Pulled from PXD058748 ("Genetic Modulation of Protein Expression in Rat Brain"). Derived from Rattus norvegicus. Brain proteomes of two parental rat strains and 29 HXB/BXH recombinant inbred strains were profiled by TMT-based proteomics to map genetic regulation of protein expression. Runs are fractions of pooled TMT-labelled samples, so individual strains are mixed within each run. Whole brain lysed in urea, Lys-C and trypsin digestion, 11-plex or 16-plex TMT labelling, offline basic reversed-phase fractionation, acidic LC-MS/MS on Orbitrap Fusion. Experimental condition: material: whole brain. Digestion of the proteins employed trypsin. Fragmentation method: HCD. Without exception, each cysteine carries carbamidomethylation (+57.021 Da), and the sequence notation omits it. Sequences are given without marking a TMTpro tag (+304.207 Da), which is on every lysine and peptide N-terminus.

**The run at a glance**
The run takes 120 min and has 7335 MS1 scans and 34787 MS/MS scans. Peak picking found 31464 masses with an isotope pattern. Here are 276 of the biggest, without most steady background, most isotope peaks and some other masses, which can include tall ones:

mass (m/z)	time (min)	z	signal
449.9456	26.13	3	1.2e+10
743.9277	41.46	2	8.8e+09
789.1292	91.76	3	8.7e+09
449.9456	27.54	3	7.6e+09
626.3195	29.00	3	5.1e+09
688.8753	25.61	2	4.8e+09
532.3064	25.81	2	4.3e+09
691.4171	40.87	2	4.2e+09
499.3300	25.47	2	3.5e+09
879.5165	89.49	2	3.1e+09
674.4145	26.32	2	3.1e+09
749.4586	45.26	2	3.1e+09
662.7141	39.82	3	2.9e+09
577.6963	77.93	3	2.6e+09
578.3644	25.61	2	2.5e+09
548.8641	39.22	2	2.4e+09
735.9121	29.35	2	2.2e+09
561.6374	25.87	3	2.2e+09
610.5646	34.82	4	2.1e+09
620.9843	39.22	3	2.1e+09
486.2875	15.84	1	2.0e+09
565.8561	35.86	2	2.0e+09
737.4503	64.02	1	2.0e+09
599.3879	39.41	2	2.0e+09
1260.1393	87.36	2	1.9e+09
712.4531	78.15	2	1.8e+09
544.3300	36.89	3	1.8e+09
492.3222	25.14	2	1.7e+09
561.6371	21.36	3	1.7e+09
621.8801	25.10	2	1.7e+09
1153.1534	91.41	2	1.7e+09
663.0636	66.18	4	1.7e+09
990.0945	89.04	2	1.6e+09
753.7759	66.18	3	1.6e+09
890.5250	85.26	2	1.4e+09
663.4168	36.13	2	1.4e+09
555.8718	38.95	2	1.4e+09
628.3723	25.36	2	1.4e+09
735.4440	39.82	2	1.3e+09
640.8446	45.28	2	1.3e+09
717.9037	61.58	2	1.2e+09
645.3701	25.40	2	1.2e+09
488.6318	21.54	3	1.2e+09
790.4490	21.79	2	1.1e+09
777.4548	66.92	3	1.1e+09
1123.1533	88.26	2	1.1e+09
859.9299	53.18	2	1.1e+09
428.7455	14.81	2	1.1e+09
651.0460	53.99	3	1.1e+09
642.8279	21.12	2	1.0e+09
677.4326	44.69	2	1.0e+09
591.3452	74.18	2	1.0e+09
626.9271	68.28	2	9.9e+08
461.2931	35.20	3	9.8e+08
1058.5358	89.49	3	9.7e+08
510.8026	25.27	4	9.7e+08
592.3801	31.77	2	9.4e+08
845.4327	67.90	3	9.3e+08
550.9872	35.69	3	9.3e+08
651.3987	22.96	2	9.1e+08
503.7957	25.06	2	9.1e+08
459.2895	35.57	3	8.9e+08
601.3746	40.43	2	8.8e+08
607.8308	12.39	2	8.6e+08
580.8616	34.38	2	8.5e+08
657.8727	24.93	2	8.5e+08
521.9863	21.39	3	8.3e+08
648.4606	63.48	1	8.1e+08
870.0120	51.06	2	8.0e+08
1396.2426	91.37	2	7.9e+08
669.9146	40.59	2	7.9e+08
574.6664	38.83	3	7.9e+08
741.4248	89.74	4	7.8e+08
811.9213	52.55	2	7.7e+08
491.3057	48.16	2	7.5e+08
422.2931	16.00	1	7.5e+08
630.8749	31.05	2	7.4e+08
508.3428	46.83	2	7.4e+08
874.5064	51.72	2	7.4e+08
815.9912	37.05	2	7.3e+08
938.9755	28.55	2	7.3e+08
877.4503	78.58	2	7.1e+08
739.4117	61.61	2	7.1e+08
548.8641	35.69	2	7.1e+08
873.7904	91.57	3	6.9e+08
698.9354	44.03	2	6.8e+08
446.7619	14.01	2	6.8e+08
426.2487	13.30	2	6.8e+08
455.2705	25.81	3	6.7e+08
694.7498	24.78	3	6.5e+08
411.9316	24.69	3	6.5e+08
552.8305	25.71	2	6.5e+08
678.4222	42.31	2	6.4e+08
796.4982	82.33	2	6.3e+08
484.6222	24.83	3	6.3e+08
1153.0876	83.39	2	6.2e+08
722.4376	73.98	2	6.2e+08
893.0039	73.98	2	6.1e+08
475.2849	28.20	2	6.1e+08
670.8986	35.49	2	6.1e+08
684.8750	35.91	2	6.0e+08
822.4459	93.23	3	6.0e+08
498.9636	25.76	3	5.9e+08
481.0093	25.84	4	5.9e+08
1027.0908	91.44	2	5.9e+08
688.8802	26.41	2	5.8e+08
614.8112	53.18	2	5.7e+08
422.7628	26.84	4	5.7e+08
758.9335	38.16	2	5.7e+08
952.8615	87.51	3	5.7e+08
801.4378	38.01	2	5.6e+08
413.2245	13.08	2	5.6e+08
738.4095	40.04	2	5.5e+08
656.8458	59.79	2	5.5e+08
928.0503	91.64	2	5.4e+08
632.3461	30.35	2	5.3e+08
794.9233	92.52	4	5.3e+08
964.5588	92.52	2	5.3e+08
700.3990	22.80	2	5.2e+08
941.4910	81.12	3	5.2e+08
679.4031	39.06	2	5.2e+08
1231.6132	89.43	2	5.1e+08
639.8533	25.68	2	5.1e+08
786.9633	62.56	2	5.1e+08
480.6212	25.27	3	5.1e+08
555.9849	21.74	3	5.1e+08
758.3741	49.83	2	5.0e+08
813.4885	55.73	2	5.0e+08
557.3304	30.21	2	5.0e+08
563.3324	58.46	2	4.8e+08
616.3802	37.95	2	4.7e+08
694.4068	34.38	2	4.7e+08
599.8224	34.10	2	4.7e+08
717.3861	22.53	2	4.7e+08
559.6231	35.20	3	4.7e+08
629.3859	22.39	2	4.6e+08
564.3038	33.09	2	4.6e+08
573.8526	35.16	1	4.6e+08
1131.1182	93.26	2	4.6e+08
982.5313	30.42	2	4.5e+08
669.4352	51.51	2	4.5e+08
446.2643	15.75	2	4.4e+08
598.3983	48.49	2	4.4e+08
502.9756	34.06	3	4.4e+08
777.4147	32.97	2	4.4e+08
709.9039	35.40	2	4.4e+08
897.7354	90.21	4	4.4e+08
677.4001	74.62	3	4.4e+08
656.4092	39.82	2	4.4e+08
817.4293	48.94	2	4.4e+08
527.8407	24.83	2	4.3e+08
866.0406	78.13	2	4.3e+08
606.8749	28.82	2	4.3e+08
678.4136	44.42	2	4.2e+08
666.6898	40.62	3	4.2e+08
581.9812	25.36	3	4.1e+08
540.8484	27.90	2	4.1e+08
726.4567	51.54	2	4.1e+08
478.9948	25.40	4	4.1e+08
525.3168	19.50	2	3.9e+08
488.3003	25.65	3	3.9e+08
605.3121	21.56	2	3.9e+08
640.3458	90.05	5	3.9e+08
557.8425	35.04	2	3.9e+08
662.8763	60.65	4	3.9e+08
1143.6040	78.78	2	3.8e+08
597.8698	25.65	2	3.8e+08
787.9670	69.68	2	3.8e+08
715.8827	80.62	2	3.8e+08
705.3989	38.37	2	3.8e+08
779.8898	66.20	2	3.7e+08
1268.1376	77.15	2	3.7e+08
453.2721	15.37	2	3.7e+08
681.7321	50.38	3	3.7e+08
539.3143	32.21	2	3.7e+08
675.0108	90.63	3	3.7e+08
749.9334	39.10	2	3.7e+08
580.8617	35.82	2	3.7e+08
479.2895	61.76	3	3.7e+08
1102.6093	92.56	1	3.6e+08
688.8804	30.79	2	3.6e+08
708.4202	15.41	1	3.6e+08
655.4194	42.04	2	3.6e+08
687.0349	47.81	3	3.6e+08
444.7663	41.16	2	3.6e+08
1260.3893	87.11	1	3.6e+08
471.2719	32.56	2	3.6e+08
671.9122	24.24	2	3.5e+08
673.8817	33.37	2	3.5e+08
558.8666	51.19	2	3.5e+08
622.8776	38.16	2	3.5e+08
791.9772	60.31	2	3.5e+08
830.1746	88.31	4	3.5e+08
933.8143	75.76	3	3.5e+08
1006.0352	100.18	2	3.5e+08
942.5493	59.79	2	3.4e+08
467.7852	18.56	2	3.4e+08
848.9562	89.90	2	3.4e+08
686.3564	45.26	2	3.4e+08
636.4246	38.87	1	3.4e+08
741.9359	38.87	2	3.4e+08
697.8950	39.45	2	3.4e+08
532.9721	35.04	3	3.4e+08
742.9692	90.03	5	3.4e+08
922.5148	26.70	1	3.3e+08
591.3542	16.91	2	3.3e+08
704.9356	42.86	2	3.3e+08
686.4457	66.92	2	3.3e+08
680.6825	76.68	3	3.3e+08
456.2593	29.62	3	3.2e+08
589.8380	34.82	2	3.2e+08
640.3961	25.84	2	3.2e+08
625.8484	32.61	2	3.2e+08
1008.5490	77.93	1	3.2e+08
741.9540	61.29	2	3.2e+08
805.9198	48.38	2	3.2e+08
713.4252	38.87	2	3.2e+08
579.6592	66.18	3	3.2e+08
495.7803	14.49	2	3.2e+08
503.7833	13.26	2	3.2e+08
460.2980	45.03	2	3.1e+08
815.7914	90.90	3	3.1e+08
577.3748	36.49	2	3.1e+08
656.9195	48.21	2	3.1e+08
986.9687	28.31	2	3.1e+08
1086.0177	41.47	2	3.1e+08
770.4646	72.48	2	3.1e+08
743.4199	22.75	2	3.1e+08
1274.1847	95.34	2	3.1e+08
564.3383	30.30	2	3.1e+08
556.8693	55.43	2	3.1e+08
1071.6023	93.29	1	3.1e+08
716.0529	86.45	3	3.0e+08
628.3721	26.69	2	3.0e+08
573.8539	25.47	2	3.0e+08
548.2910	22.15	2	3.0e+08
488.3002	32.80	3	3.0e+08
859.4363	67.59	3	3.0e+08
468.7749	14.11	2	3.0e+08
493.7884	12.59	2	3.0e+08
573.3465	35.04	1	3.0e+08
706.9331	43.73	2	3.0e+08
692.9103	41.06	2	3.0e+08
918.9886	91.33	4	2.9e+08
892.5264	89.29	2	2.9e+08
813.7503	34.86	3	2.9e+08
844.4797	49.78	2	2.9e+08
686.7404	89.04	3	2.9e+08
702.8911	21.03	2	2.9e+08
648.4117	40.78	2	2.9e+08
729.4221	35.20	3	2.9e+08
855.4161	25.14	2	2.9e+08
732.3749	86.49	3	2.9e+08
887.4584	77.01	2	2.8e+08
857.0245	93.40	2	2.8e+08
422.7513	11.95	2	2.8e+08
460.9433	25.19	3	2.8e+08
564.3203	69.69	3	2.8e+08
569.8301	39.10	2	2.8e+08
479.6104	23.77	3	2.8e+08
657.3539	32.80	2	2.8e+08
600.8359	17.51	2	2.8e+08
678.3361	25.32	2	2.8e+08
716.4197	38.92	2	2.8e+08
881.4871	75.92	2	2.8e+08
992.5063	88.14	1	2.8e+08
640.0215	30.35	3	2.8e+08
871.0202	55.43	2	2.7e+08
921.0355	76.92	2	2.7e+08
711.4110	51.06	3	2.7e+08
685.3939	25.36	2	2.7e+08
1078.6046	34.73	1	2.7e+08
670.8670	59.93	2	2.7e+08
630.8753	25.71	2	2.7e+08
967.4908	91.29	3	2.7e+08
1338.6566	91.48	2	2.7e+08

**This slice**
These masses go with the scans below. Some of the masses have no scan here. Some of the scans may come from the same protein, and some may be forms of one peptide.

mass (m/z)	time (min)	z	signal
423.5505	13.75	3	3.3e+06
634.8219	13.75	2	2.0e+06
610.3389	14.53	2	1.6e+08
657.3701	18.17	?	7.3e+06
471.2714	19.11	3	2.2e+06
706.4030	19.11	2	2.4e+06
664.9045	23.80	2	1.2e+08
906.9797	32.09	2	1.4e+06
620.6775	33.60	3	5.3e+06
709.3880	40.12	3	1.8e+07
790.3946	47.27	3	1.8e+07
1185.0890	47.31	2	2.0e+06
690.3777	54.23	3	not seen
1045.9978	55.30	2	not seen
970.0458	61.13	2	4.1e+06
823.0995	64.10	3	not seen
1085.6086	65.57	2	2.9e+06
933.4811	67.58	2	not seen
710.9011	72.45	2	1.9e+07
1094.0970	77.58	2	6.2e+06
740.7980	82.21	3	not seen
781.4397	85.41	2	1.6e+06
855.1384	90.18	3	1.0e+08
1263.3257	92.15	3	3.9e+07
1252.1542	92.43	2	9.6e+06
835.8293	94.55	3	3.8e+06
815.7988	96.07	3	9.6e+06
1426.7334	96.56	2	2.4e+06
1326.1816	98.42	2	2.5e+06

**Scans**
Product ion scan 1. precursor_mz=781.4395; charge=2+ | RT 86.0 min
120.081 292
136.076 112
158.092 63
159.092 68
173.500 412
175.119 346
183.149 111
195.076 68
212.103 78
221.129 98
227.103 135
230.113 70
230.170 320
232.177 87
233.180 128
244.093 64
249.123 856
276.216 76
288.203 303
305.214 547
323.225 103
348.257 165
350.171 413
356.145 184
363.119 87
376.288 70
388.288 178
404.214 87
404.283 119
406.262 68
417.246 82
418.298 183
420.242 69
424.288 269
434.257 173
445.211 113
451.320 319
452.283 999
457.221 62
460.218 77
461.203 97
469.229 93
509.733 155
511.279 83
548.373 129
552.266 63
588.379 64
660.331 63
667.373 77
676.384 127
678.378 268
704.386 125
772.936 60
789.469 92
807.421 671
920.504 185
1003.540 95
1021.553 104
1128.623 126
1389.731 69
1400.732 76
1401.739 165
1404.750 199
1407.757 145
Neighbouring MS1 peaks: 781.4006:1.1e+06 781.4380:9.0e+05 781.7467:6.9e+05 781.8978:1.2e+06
Rank 1: ELELLNEELR (confidence 0.90)
Fragment matches:
  158.09 y1-NH3+
  175.12 y1+
  288.20 y2+
  305.21 whole tag
  406.26 a1+
  417.25 y3+
  434.26 b1+
  660.33 y5+
  676.38 b3+
  789.47 b4+
  1128.62 y9+

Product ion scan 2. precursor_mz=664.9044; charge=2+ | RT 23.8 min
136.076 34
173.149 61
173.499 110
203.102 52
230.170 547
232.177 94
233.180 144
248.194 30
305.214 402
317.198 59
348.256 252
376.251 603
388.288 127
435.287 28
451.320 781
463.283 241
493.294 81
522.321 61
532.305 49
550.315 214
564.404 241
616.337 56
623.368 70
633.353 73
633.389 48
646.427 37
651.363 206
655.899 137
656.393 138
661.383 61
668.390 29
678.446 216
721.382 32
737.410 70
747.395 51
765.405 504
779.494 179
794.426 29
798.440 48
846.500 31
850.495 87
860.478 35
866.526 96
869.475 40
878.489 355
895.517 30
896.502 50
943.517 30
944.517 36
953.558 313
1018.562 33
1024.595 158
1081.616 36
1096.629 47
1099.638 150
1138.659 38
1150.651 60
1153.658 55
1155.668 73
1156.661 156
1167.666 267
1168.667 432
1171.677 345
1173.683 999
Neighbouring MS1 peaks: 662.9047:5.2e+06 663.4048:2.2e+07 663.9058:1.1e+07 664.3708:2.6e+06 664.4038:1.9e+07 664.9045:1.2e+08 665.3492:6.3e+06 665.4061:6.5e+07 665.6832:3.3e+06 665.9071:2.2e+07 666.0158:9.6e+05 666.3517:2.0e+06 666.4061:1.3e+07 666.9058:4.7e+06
Rank 1: ASSSQLK (confidence 0.45); else ASSSQIK (confidence 0.45)
The sequence fits with Ile and with Leu.
Fragment matches for the first candidate:
  305.21 whole tag
  348.26 a1+
  376.25 b1+
  435.29 a2+
  451.32 y1+
  463.28 b2+
  522.32 a3+
  532.31 b3-H2O+
  550.32 b3+
  564.40 y2+
  655.90 prec-H2O++
  656.39 prec-NH3++
  737.41 a5+
  747.40 b5-H2O+
  765.41 b5+
  779.49 y4+
  850.50 a6+
  860.48 b6-H2O+
  866.53 y5+
  878.49 b6+
  953.56 y6+

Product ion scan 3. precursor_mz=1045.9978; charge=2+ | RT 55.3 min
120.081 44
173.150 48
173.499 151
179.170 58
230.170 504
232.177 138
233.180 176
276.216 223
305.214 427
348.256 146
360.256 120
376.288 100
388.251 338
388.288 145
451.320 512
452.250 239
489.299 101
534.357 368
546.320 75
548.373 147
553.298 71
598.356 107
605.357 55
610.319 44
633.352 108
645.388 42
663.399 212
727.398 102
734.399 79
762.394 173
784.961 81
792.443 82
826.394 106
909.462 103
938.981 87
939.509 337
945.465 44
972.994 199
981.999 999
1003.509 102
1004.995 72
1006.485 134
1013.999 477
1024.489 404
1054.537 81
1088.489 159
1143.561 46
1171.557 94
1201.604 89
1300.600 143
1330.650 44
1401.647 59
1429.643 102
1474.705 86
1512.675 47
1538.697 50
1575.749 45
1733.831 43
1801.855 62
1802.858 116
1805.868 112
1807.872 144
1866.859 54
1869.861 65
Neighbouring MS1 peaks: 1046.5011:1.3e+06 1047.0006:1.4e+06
Rank 1: M(+15.99)TGSEFDFEEM(+15.99)K (confidence 0.99)
Fragment matches:
  120.08 imm F
  305.21 whole tag
  451.32 y1+
  452.25 b1+
  489.30 b2-CH4SO+
  534.36 y2-CH4SO+
  546.32 b3-CH4SO+
  553.30 b2+
  598.36 y2+
  610.32 b3+
  633.35 b4-CH4SO+
  663.40 y3-CH4SO+
  727.40 y3+
  762.39 b5-CH4SO+
  792.44 y4-CH4SO+
  826.39 b5+
  909.46 b6-CH4SO+
  939.51 y5-CH4SO+
  1003.51 y5+
  1014.00 prec-CH4SO++
  1024.49 b7-CH4SO+
  1054.54 y6-CH4SO+
  1088.49 b7+
  1171.56 b8-CH4SO+
  1201.60 y7-CH4SO+
  1300.60 b9-CH4SO+
  1330.65 y8-CH4SO+
  1429.64 b10-CH4SO+
  1474.71 y10-CH4SO+
  1538.70 y10+
  1575.75 y11-CH4SO+

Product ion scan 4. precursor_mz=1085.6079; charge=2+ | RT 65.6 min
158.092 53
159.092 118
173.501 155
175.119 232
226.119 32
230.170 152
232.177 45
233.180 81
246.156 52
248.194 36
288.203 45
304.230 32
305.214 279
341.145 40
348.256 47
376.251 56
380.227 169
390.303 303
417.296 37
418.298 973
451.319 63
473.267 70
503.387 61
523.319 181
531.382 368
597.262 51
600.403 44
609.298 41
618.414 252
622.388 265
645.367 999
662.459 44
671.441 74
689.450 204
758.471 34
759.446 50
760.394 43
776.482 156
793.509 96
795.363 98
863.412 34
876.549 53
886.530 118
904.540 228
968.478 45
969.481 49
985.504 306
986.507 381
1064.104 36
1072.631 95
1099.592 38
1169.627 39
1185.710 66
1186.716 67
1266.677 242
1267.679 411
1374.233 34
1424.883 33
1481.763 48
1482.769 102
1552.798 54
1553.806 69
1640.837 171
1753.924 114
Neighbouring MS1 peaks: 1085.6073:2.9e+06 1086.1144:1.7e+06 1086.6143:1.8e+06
Rank 1: LISASQPALPQDGAQTLR (confidence 0.99)
Fragment matches:
  158.09 y1-NH3+
  175.12 y1+
  226.12 int QP
  288.20 y2+
  305.21 whole tag
  341.15 int PQD
  390.30 a1+
  418.30 b1+
  503.39 a2+
  531.38 b2+
  597.26 int PQDGAQ
  600.40 b3-H2O+
  618.41 b3+
  645.37 y6+
  671.44 b4-H2O+
  689.45 b4+
  758.47 b5-H2O+
  760.39 y7+
  776.48 b5+
  876.55 a6+
  886.53 b6-H2O+
  904.54 b6+
  968.48 y9-NH3+
  969.48 y9-NH3+ isotope
  985.50 y9+
  1072.63 b8+
  1169.63 y11+
  1185.71 b9+
  1186.72 b9+ isotope
  1266.68 y12+
  1481.76 y14+
  1552.80 y15+
  1553.81 y15+ isotope

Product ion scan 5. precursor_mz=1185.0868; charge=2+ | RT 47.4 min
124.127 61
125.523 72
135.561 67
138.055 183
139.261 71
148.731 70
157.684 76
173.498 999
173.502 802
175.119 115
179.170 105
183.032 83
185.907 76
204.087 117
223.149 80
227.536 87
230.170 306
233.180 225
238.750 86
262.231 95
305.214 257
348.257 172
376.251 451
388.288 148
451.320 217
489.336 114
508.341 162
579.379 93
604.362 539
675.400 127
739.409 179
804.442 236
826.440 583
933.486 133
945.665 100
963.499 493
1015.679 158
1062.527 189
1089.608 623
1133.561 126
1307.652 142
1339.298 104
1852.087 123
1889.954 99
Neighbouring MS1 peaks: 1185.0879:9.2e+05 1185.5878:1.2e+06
Rank 1: ALDAEEEACLHSCAGK (confidence 0.99)
Fragment matches:
  305.21 whole tag
  348.26 a1+
  376.25 b1+
  451.32 y1+
  489.34 b2+
  508.34 y2+
  579.38 y3+
  604.36 b3+
  675.40 b4+
  739.41 y4+
  804.44 b5+
  826.44 y5+
  933.49 b6+
  963.50 y6+
  1062.53 b7+
  1133.56 b8+
  1307.65 y9+

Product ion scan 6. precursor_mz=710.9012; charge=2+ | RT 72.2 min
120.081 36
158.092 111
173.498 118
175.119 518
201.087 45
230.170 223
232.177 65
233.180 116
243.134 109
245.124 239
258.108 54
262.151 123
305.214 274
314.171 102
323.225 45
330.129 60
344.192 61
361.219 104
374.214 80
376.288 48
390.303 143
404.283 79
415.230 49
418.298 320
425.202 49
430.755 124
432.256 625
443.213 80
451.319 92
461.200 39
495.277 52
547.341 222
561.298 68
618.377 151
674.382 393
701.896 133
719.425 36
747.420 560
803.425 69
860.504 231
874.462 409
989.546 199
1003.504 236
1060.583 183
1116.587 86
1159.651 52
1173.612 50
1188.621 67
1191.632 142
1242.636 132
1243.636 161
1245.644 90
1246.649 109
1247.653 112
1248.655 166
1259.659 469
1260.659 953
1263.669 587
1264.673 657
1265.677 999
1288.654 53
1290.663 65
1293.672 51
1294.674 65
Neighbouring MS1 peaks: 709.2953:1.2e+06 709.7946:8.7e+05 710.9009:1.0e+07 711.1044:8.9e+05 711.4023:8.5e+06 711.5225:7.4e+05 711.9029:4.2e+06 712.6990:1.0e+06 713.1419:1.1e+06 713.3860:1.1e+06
Rank 1: LEAELEAVSR (confidence 0.99)
Fragment matches:
  158.09 y1-NH3+
  175.12 y1+
  201.09 int EA
  243.13 int EL
  245.12 y2-NH3+
  262.15 y2+
  305.21 whole tag
  314.17 int AEL
  330.13 int EAE
  344.19 y3-NH3+
  361.22 y3+
  390.30 a1+
  415.23 y4-NH3+
  418.30 b1+
  432.26 y4+
  443.21 int EAEL
  547.34 b2+
  561.30 y5+
  618.38 b3+
  674.38 y6+
  701.90 prec-H2O++
  719.43 a4+
  747.42 b4+
  803.43 y7+
  860.50 b5+
  874.46 y8+
  989.55 b6+
  1003.50 y9+
  1060.58 b7+
  1159.65 b8+

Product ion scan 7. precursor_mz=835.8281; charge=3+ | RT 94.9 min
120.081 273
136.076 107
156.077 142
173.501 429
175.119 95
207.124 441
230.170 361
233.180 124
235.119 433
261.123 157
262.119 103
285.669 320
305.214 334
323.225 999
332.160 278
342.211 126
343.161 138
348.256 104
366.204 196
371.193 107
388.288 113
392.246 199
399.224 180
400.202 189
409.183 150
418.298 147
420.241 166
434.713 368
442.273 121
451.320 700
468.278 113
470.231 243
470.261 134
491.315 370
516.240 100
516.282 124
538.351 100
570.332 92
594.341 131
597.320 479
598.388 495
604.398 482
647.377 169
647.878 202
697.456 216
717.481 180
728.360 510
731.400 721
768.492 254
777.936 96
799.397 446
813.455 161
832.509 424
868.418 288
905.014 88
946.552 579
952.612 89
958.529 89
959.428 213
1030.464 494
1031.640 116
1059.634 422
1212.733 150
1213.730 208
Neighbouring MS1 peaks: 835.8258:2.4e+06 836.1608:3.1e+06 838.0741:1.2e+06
Rank 1: SVILDNLPHPYAIAVFK (confidence 0.99)
Fragment matches:
  120.08 imm F
  136.08 imm Y
  305.21 whole tag
  332.16 int PYA
  343.16 int LDN
  392.25 b1+
  451.32 y1+
  491.32 b2+
  516.28 int PYAIA
  598.39 y2+
  604.40 b3+
  647.38 b9++
  647.88 b9++ isotope
  697.46 y3+
  717.48 b4+
  768.49 y4+
  832.51 b5+
  905.01 b14++
  946.55 b6+
  952.61 y6+
  1031.64 a7+
  1059.63 b7+
  1212.73 y8+
  1213.73 y8+ isotope

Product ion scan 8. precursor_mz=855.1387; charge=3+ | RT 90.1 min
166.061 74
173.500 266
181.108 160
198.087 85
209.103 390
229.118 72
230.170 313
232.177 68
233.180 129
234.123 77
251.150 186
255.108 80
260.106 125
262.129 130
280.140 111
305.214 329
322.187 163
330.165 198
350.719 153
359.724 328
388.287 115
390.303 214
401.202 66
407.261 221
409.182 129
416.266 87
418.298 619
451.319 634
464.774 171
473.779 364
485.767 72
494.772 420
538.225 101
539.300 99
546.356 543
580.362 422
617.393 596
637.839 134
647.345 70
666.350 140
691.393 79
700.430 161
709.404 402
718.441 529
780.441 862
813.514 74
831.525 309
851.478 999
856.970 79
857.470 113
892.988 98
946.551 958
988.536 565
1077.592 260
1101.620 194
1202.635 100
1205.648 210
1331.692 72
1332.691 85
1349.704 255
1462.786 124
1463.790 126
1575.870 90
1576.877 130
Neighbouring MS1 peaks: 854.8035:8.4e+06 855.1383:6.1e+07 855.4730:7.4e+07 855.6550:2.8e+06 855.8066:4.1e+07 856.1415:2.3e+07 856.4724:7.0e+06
Rank 1: LQATLDMQSGIIHAAEEK (confidence 0.99)
Fragment matches:
  181.11 int HA-CO
  209.10 int HA
  229.12 int LD
  251.15 int IH
  260.11 int MQ
  280.14 int HAA
  305.21 whole tag
  322.19 int IHA
  330.17 int TLD
  390.30 a1+
  401.20 int ATLD
  409.18 int HAAE
  418.30 b1+
  451.32 y1+
  485.77 y6-H2O++
  494.77 y6++
  546.36 b2+
  580.36 y2+
  617.39 b3+
  691.39 y3-H2O+
  700.43 b4-H2O+
  709.40 y3+
  718.44 b4+
  780.44 y4+
  813.51 b5-H2O+
  831.53 b5+
  851.48 y5+
  856.97 b13++
  857.47 b13++ isotope
  946.55 b6+
  988.54 y6+
  1077.59 b7+
  1101.62 y7+
  1205.65 b8+
  1331.69 b10-H2O+
  1332.69 b10-H2O+ isotope
  1349.70 b10+
  1462.79 b11+
  1463.79 b11+ isotope
  1575.87 b12+
  1576.88 b12+ isotope

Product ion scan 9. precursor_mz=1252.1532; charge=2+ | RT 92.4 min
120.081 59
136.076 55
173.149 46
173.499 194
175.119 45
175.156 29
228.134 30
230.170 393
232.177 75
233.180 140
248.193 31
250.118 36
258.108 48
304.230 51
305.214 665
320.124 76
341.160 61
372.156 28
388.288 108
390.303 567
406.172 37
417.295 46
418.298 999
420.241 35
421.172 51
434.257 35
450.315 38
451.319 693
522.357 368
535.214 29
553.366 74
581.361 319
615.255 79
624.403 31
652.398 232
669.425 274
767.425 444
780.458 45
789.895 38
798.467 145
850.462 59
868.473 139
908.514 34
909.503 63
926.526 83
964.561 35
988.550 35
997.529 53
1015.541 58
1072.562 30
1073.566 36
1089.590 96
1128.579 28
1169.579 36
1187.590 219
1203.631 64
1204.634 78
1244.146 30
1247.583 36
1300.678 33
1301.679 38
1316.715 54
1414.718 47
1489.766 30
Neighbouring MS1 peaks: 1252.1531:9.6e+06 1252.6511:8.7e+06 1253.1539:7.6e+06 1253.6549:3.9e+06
Rank 1: IYADTFGDINYQEFAK (confidence 0.99)
Fragment matches:
  120.08 imm F
  136.08 imm Y
  228.13 int IN
  258.11 int QE
  305.21 whole tag
  320.12 int FGD
  390.30 a1+
  406.17 int NYQ
  418.30 b1+
  421.17 int YQE
  451.32 y1+
  522.36 y2+
  535.21 int NYQE
  553.37 a2+
  581.36 b2+
  624.40 a3+
  652.40 b3+
  669.43 y3+
  767.43 b4+
  780.46 y4-H2O+
  798.47 y4+
  850.46 b5-H2O+
  868.47 b5+
  908.51 y5-H2O+
  909.50 y5-NH3+
  926.53 y5+
  997.53 b6-H2O+
  1015.54 b6+
  1072.56 b7+
  1073.57 b7+ isotope
  1089.59 y6+
  1169.58 b8-H2O+
  1187.59 b8+
  1203.63 y7+
  1204.63 y7+ isotope
  1300.68 b9+
  1301.68 b9+ isotope
  1316.72 y8+
  1414.72 b10+

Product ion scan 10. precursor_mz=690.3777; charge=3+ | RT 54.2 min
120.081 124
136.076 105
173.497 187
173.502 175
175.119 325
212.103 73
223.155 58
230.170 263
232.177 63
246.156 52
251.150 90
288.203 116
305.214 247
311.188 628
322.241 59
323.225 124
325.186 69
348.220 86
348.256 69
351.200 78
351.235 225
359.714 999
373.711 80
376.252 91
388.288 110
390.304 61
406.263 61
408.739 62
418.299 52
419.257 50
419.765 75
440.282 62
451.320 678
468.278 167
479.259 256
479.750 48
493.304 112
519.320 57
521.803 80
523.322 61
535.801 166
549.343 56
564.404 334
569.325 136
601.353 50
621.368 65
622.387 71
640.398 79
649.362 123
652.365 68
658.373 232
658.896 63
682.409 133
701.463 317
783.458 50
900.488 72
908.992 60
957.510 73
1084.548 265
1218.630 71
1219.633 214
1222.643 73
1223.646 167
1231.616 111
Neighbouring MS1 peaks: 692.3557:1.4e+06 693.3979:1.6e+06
Rank 1: YTLTEGDFHHLK (confidence 0.99)
Fragment matches:
  120.08 imm F
  136.08 imm Y
  305.21 whole tag
  351.24 y3++
  419.77 y4++
  440.28 a1+
  451.32 y1+
  468.28 b1+
  493.30 y5++
  564.40 y2+
  569.33 b2+
  682.41 b3+
  701.46 y3+
  783.46 b4+
  1084.55 b7+
  1231.62 b8+

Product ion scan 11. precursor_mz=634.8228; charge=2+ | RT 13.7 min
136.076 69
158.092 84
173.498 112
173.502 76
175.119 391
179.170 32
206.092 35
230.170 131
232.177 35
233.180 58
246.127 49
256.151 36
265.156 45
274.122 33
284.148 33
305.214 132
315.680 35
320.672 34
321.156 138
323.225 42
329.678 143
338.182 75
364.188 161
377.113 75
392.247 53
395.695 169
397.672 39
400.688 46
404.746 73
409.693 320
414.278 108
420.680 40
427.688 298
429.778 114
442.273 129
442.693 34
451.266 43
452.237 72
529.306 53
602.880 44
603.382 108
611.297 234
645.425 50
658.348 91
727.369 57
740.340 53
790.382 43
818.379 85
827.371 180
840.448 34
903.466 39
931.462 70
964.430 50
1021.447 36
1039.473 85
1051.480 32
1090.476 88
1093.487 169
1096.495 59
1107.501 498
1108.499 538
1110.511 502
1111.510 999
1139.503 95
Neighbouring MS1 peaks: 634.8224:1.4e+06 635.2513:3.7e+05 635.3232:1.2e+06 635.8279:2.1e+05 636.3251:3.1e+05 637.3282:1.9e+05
Rank 1: HSECIYR (confidence 0.99)
Fragment matches:
  136.08 imm Y
  158.09 y1-NH3+
  175.12 y1+
  305.21 whole tag
  321.16 y2-NH3+
  338.18 y2+
  377.11 int SEC
  400.69 b4-H2O++
  409.69 b4++
  414.28 a1+
  442.27 b1+
  451.27 y3+
  529.31 b2+
  611.30 y4+
  658.35 b3+
  740.34 y5+
  790.38 a4+
  818.38 b4+
  827.37 y6+
  903.47 a5+
  931.46 b5+

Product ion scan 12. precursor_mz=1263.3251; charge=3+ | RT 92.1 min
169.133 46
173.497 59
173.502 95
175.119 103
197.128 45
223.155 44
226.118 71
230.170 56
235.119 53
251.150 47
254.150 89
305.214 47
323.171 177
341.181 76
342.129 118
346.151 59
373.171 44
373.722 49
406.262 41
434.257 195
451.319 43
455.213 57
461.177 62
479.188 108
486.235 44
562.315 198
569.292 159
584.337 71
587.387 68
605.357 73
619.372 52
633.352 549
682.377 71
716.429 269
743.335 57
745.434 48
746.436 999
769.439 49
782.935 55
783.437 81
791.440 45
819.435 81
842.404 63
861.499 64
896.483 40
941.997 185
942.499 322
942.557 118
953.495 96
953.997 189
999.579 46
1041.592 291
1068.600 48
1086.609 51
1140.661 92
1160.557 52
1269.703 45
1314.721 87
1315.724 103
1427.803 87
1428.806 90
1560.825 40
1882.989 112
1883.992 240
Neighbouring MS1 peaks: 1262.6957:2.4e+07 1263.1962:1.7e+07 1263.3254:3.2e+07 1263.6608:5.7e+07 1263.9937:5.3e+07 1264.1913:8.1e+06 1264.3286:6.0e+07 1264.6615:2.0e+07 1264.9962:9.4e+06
Rank 1: EQALPVGSVELHPEDPPQYQEVPLDEVVTLR (confidence 0.99)
Fragment matches:
  169.13 int PV-CO
  175.12 y1+
  197.13 int PV
  223.16 int LH-CO
  226.12 int PQ
  235.12 int HP
  251.15 int LH
  254.15 int PVG
  305.21 whole tag
  323.17 int PPQ
  341.18 int PVGS
  342.13 int PED
  373.17 int GSVE
  406.26 a1+
  434.26 b1+
  455.21 int PLDE
  479.19 int HPED
  486.24 int PPQY
  562.32 b2+
  569.29 int PVGSVE
  587.39 y5+
  605.36 a3+
  633.35 b3+
  716.43 y6+
  743.34 int PPQYQE
  746.44 b4+
  782.94 b12++
  783.44 b12++ isotope
  942.00 y16++
  942.50 y16++ isotope
  942.56 b6+
  953.50 b15++
  954.00 b15++ isotope
  999.58 b7+
  1041.59 y9+
  1068.60 b8-H2O+
  1086.61 b8+
  1140.66 y10+
  1269.70 y11+
  1314.72 b10+
  1315.72 b10+ isotope
  1427.80 b11+
  1428.81 b11+ isotope
  1560.83 y13+
  1882.99 y16+
  1883.99 y16+ isotope

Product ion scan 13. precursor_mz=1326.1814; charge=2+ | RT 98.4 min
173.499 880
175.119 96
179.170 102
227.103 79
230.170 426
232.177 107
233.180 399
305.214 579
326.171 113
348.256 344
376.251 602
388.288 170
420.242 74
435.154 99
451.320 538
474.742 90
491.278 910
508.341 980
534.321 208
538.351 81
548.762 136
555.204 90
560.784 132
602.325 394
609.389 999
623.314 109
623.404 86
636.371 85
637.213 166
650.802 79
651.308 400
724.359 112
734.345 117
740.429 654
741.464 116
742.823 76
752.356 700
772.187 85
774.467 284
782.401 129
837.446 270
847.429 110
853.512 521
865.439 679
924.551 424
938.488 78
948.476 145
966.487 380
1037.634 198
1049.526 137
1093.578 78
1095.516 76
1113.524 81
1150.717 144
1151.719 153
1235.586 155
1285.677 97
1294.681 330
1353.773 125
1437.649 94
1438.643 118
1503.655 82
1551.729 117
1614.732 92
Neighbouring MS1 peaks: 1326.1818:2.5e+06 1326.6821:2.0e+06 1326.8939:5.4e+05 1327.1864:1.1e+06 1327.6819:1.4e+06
Rank 1: ADCTITM(+15.99)ADSDLLALMTGK (confidence 0.99)
Fragment matches:
  305.21 whole tag
  348.26 a1+
  376.25 b1+
  435.15 int TM(+15.99)AD
  451.32 y1+
  491.28 b2+
  508.34 y2+
  609.39 y3+
  623.31 a3+
  651.31 b3+
  724.36 a4+
  734.35 b4-H2O+
  740.43 y4+
  752.36 b4+
  837.45 a5+
  847.43 b5-H2O+
  853.51 y5+
  865.44 b5+
  924.55 y6+
  938.49 a6+
  948.48 b6-H2O+
  966.49 b6+
  1037.63 y7+
  1049.53 b7-CH4SO+
  1095.52 b7-H2O+
  1113.52 b7+
  1150.72 y8+
  1151.72 y8+ isotope
  1235.59 b9-CH4SO+
  1437.65 b11-CH4SO+
  1438.64 b11-CH4SO+ isotope
  1614.73 b12+

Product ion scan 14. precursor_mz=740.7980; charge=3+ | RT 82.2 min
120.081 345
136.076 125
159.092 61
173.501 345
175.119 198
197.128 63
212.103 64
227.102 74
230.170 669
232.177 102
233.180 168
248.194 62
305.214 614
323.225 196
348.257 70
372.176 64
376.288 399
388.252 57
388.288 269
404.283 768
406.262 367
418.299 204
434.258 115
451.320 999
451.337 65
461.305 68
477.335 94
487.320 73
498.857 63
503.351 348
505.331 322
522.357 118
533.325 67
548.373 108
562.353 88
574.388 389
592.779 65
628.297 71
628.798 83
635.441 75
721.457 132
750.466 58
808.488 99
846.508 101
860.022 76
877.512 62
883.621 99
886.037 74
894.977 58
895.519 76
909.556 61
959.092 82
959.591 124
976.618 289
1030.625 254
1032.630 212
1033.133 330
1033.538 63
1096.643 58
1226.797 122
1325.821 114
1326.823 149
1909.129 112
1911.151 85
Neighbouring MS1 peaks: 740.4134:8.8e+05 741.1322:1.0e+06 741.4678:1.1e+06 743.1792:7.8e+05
Rank 1: VVAFSSVTELKK (confidence 0.99)
Fragment matches:
  120.08 imm F
  305.21 whole tag
  376.29 a1+
  404.28 b1+
  451.32 y1+
  498.86 y3++
  503.35 b2+
  574.39 b3+
  721.46 b4+
  750.47 y8++
  808.49 b5+
  877.51 b6-H2O+
  883.62 y2+
  895.52 b6+
  1226.80 y5+

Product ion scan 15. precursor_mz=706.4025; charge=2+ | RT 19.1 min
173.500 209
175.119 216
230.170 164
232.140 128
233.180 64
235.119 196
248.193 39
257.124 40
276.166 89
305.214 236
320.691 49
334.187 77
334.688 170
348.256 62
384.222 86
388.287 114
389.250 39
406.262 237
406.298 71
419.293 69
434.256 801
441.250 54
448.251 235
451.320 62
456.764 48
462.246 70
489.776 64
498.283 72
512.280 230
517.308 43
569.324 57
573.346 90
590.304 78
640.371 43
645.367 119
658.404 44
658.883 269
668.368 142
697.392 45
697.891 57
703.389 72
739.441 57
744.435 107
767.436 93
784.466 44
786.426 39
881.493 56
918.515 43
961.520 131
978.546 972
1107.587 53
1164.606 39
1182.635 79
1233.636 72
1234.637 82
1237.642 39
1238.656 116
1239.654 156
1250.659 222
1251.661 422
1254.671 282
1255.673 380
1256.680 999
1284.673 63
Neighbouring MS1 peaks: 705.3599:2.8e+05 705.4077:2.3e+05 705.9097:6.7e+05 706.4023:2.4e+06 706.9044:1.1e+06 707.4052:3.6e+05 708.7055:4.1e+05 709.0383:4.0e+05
Rank 1: EPHVQQITR (confidence 0.99)
Fragment matches:
  175.12 y1+
  235.12 int PH
  257.12 int QQ
  276.17 y2+
  305.21 whole tag
  334.19 int PHV
  384.22 b4++
  389.25 y3+
  406.26 a1+
  434.26 b1+
  441.25 y7++
  448.25 b5++
  462.25 int PHVQ
  489.78 y8++
  512.28 b6++
  517.31 y4+
  590.30 int PHVQQ
  640.37 a3+
  645.37 y5+
  668.37 b3+
  697.39 prec-H2O++
  697.89 prec-NH3++
  703.39 int PHVQQI
  739.44 a4+
  744.44 y6+
  767.44 b4+
  881.49 y7+
  961.52 y8-NH3+
  978.55 y8+

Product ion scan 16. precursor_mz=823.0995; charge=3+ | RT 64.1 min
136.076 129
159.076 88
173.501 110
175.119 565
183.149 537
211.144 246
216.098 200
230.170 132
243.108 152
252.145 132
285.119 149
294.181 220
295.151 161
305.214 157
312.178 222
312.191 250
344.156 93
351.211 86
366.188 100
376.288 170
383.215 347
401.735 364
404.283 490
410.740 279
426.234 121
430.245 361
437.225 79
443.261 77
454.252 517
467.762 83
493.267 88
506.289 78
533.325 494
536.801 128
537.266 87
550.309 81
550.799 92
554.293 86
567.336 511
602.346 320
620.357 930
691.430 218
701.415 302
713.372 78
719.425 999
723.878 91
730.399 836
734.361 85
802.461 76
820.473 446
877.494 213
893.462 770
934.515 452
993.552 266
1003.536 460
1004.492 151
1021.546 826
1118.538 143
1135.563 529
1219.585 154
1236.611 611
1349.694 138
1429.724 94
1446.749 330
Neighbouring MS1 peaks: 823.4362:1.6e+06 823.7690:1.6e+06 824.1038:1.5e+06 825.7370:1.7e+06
Rank 1: VESVTGGSPLTNQYYLAAHR (confidence 0.99)
Fragment matches:
  136.08 imm Y
  159.08 int TG
  175.12 y1+
  183.15 int PL-CO
  211.14 int PL
  216.10 int TN
  243.11 int NQ
  294.18 int PLT-H2O
  295.15 y2-NH3+
  305.21 whole tag
  312.18 y2+
  312.19 int PLT
  344.16 int TNQ
  366.19 y3-NH3+
  376.29 a1+
  383.22 y3+
  404.28 b1+
  426.23 int PLTN
  437.23 y4-NH3+
  454.25 y4+
  533.33 b2+
  550.31 y5-NH3+
  554.29 int PLTNQ
  567.34 y5+
  602.35 b3-H2O+
  620.36 b3+
  691.43 a4+
  701.42 b4-H2O+
  713.37 y6-NH3+
  719.43 b4+
  723.88 y12++
  730.40 y6+
  802.46 b5-H2O+
  820.47 b5+
  877.49 b6+
  893.46 y7+
  934.52 b7+
  993.55 a8+
  1003.54 b8-H2O+
  1004.49 y8-NH3+
  1021.55 b8+
  1118.54 y9-NH3+
  1135.56 y9+
  1219.59 y10-NH3+
  1236.61 y10+
  1349.69 y11+

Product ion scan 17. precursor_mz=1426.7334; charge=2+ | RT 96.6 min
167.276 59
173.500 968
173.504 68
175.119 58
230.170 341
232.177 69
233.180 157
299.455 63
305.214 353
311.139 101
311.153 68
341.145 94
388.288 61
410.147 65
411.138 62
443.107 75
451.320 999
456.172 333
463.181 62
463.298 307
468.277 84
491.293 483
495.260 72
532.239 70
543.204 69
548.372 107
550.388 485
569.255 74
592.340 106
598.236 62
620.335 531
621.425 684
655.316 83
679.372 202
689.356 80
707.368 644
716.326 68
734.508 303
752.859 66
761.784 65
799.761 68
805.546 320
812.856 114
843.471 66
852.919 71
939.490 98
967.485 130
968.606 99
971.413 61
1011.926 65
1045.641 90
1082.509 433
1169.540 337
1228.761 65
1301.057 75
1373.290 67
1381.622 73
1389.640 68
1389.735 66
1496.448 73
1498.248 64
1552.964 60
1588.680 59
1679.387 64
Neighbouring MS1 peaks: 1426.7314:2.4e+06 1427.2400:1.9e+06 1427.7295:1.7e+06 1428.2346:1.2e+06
Rank 1: WESPYDSPDQDLFYAIAVK (confidence 0.99)
Fragment matches:
  305.21 whole tag
  311.14 int FY
  341.15 int PDQ
  451.32 y1+
  456.17 int PDQD
  463.18 int SPYD
  463.30 a1+
  491.29 b1+
  495.26 int LFYA
  550.39 y2+
  569.26 int PDQDL
  592.34 a2+
  620.34 b2+
  621.43 y3+
  679.37 a3+
  689.36 b3-H2O+
  707.37 b3+
  716.33 int PDQDLF
  734.51 y4+
  805.55 y5+
  939.49 a5+
  967.49 b5+
  968.61 y6+
  1082.51 b6+
  1169.54 b7+
  1228.76 y8+
  1381.62 b9+

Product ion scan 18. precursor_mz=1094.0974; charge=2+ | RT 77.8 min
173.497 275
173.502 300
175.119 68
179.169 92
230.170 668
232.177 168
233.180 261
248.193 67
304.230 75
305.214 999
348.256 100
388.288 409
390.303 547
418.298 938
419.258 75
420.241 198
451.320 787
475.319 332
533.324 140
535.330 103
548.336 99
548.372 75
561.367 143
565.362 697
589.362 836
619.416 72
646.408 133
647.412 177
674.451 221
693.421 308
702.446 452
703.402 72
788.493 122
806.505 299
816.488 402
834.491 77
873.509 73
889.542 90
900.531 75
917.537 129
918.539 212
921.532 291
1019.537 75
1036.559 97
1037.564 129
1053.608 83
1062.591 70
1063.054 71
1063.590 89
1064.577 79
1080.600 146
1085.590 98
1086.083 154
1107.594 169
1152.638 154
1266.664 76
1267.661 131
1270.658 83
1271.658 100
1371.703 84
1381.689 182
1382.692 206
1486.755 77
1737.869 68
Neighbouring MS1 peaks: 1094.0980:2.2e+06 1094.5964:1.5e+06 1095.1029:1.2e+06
Rank 1: LGNINTYADDLQNK (confidence 0.99)
Fragment matches:
  305.21 whole tag
  390.30 a1+
  418.30 b1+
  451.32 y1+
  475.32 b2+
  548.34 y2-NH3+
  561.37 a3+
  565.36 y2+
  589.36 b3+
  674.45 a4+
  693.42 y3+
  702.45 b4+
  788.49 y4-H2O+
  806.51 y4+
  816.49 b5+
  889.54 a6+
  917.54 b6+
  921.53 y5+
  1019.54 y6-NH3+
  1036.56 y6+
  1062.59 b7-H2O+
  1063.59 b7-H2O+ isotope
  1080.60 b7+
  1085.59 prec-NH3++
  1086.08 prec-NH3++ isotope
  1107.59 y7+
  1266.66 b9+
  1270.66 y8+
  1271.66 y8+ isotope
  1371.70 y9+
  1381.69 b10+
  1382.69 b10+ isotope

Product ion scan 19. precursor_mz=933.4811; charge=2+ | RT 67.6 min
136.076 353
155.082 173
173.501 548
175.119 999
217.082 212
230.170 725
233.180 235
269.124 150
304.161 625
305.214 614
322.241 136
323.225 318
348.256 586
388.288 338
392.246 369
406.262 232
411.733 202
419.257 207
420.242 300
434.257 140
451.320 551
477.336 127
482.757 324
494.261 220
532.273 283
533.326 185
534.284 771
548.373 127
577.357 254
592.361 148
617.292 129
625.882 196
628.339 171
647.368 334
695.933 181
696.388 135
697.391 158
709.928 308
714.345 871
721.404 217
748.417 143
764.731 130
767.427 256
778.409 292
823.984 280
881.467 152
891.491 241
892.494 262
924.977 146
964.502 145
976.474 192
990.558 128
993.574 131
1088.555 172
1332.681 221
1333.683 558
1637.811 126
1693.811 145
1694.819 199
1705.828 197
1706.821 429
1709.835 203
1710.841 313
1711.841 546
Rank 1: NDIMLVQSEVEER (confidence 0.99)
Fragment matches:
  175.12 y1+
  304.16 y2+
  305.21 whole tag
  419.26 b1+
  532.27 y4+
  534.28 b2+
  647.37 b3+
  778.41 b4+
  891.49 b5+
  892.49 b5+ isotope
  924.98 prec-NH3++
  990.56 b6+
  1088.56 y9+
  1332.68 y11+

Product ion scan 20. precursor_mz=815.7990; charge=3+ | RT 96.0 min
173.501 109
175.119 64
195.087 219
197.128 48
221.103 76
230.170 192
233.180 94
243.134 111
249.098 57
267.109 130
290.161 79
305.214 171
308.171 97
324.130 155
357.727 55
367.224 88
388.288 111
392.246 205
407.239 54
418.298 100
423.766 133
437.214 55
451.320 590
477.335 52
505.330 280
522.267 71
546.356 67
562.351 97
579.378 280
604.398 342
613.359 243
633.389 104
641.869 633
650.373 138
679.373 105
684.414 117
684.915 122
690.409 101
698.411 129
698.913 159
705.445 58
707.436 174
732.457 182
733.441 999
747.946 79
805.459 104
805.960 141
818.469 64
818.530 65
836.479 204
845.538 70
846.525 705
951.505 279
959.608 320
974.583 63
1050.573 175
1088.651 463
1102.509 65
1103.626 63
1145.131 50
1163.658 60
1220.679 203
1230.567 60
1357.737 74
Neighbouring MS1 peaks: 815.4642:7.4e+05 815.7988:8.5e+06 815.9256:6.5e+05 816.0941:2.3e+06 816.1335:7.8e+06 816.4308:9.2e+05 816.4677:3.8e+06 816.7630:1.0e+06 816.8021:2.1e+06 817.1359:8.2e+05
Rank 1: SLVEIIEHGLVDEQQK (confidence 0.99)
Fragment matches:
  195.09 int HG
  243.13 int EI
  249.10 int EH-H2O
  267.11 int EH
  305.21 whole tag
  308.17 int HGL
  324.13 int EHG
  392.25 b1+
  407.24 int HGLV
  437.21 int IEHG
  451.32 y1+
  477.34 a2+
  505.33 b2+
  562.35 y2-NH3+
  579.38 y2+
  604.40 b3+
  613.36 b8++
  641.87 b9++
  679.37 y9++
  690.41 y3-NH3+
  698.41 b10++
  698.91 b10++ isotope
  705.45 a4+
  707.44 y3+
  733.44 b4+
  747.95 b11++
  805.46 b12++
  805.96 b12++ isotope
  818.47 y4-H2O+
  818.53 a5+
  836.48 y4+
  846.53 b5+
  951.51 y5+
  959.61 b6+
  1050.57 y6+
  1088.65 b7+
  1163.66 y7+
  1220.68 y8+
  1357.74 y9+
Likely interfering peptide: LQSVLEEIQCYEPQLHR/3 at m/z 816.10, with y1+ 175.12, b2+ 546.36, b3+ 633.39, y5+ 650.37, b4+ 732.46, b5+ 845.54, b6+ 974.58, y8+ 1102.51, b7+ 1103.63, y9+ 1230.57

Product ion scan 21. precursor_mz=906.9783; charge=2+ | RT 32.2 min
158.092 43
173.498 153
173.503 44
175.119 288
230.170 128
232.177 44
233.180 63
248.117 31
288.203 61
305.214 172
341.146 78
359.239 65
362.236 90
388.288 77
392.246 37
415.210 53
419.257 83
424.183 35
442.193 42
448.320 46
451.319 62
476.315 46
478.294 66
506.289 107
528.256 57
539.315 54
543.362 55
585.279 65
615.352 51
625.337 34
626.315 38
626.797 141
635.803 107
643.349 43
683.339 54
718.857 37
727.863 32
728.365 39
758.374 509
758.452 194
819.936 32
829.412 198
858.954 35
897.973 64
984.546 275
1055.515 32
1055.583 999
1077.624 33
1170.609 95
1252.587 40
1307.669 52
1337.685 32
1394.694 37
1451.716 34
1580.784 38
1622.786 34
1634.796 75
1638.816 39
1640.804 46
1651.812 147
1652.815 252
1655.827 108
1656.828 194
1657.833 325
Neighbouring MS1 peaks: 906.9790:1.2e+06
Rank 1: GGSHDAPENTLAAIR (confidence 0.99)
Fragment matches:
  158.09 y1-NH3+
  175.12 y1+
  288.20 y2+
  305.21 whole tag
  341.15 int PEN
  359.24 y3+
  362.24 b1+
  419.26 b2+
  442.19 int PENT
  478.29 a3+
  506.29 b3+
  528.26 b8++
  543.36 y5+
  585.28 b9++
  615.35 a4+
  625.34 b4-H2O+
  626.32 int PENTLA
  626.80 b10-H2O++
  635.80 b10++
  643.35 b4+
  683.34 b11-H2O++
  718.86 b12-H2O++
  727.86 b12++
  728.37 b12++ isotope
  758.37 b5+
  758.45 y7+
  829.41 b6+
  897.97 prec-H2O++
  984.55 y9+
  1055.52 b8+
  1055.58 y10+
  1170.61 y11+
  1252.59 b10-H2O+
  1307.67 y12+
  1394.69 y13+
  1451.72 y14+

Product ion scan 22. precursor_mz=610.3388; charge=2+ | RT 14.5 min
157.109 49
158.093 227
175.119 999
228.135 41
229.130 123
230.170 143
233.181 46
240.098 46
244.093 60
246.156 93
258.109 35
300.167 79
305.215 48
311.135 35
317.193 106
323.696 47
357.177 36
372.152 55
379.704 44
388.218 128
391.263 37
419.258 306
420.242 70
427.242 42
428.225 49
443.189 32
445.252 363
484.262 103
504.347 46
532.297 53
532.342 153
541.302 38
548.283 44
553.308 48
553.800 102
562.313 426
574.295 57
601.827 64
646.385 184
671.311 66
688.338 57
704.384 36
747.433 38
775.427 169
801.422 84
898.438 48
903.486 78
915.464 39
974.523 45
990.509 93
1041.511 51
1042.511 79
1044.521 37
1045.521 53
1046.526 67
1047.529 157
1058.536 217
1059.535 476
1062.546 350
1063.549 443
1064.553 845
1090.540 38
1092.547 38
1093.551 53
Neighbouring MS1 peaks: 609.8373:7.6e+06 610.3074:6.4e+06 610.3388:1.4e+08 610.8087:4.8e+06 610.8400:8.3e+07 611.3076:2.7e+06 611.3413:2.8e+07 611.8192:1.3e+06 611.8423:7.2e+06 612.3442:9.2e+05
Rank 1: DAAAAAGAAAR (confidence 0.90)
Fragment matches:
  157.11 y1-H2O+
  158.09 y1-NH3+
  175.12 y1+
  229.13 y2-NH3+
  246.16 y2+
  300.17 y3-NH3+
  305.22 whole tag
  317.19 y3+
  420.24 b1+
  428.23 y5-NH3+
  445.25 y5+
  562.31 b3+
  601.83 prec-NH3++
  704.38 b5+
  747.43 a6+
  775.43 b6+
  903.49 b8+
  974.52 b9+

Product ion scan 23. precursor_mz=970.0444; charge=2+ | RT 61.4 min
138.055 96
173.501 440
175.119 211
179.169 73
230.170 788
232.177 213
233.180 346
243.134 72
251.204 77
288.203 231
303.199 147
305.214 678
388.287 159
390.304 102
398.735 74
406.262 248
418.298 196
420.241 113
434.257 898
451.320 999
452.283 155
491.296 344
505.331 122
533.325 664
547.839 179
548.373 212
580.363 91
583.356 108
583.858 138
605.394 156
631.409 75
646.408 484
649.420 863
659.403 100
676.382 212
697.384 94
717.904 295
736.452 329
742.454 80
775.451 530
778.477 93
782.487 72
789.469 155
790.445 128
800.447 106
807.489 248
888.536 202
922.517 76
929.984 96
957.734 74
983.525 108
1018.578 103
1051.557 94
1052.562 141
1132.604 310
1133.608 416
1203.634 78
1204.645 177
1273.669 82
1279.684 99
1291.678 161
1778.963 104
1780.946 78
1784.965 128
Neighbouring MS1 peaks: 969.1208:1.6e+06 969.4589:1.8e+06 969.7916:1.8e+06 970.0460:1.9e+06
Rank 1: EVIEIEDASPTK (confidence 0.99)
Fragment matches:
  243.13 int IE
  305.21 whole tag
  406.26 a1+
  434.26 b1+
  451.32 y1+
  505.33 a2+
  533.33 b2+
  631.41 y3-H2O+
  646.41 b3+
  649.42 y3+
  736.45 y4+
  775.45 b4+
  807.49 y5+
  888.54 b5+
  922.52 y6+
  1051.56 y7+
  1132.60 b7+
  1133.61 b7+ isotope
  1203.63 b8+

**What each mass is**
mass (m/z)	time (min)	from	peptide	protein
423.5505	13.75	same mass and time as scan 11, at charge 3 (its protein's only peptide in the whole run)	HSECIYR	Pde10a (rests on one peptide)
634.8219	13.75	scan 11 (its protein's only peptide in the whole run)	HSECIYR	Pde10a (rests on one peptide)
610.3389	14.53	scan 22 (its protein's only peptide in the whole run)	DAAAAAGAAAR	Sulf2 (rests on one peptide)
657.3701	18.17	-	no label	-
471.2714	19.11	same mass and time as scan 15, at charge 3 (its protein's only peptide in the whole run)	EPHVQQITR	Thap4 (rests on one peptide)
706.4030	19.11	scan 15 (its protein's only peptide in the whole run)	EPHVQQITR	Thap4 (rests on one peptide)
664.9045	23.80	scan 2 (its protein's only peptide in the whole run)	ASSSQLK (I or L uncertain)	Bmp6 (rests on one peptide)
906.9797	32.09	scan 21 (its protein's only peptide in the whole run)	GGSHDAPENTLAAIR	Gde1 (rests on one peptide)
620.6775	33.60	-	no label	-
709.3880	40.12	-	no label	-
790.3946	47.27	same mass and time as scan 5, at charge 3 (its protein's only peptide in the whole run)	ALDAEEEACLHSCAGK	Timm10b (rests on one peptide)
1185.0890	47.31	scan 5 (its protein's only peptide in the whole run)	ALDAEEEACLHSCAGK	Timm10b (rests on one peptide)
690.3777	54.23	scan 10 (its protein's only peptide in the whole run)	YTLTEGDFHHLK	Cbarp (rests on one peptide)
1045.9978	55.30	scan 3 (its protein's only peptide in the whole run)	M(+15.99)TGSEFDFEEM(+15.99)K	Gdi2 (rests on one peptide)
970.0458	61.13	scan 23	EVIEIEDASPTK	Atrx
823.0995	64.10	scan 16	VESVTGGSPLTNQYYLAAHR	Retsat
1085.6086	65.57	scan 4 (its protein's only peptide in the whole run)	LISASQPALPQDGAQTLR	Hcn4 (rests on one peptide)
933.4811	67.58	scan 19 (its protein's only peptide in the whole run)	NDIMLVQSEVEER	Pcdh17 (rests on one peptide)
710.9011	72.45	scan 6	LEAELEAVSR	Clip2
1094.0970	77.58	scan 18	LGNINTYADDLQNK	Apoa4
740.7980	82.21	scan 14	VVAFSSVTELKK	Pfkl
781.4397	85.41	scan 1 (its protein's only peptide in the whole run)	ELELLNEELR	Pdzrn3 (rests on one peptide)
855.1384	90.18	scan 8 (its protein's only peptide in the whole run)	LQATLDMQSGIIHAAEEK	Psmd11 (rests on one peptide)
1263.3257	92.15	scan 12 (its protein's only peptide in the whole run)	EQALPVGSVELHPEDPPQYQEVPLDEVVTLR	RCG47487, isoform CRA_a (A6I063) (rests on one peptide)
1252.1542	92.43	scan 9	IYADTFGDINYQEFAK	Eftud2
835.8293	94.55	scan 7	SVILDNLPHPYAIAVFK	Sorl1
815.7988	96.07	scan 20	SLVEIIEHGLVDEQQK	Sf3b1
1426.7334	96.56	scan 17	WESPYDSPDQDLFYAIAVK	Sorl1
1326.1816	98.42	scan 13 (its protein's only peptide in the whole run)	ADCTITM(+15.99)ADSDLLALMTGK	Scp2 (rests on one peptide)

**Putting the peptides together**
- Scans 7 and 17: 2 peptides of Sortilin-related receptor (Sorl1, P0DSP1). These scans cover residues 954-970 and 1953-1971 of its 2215 residues.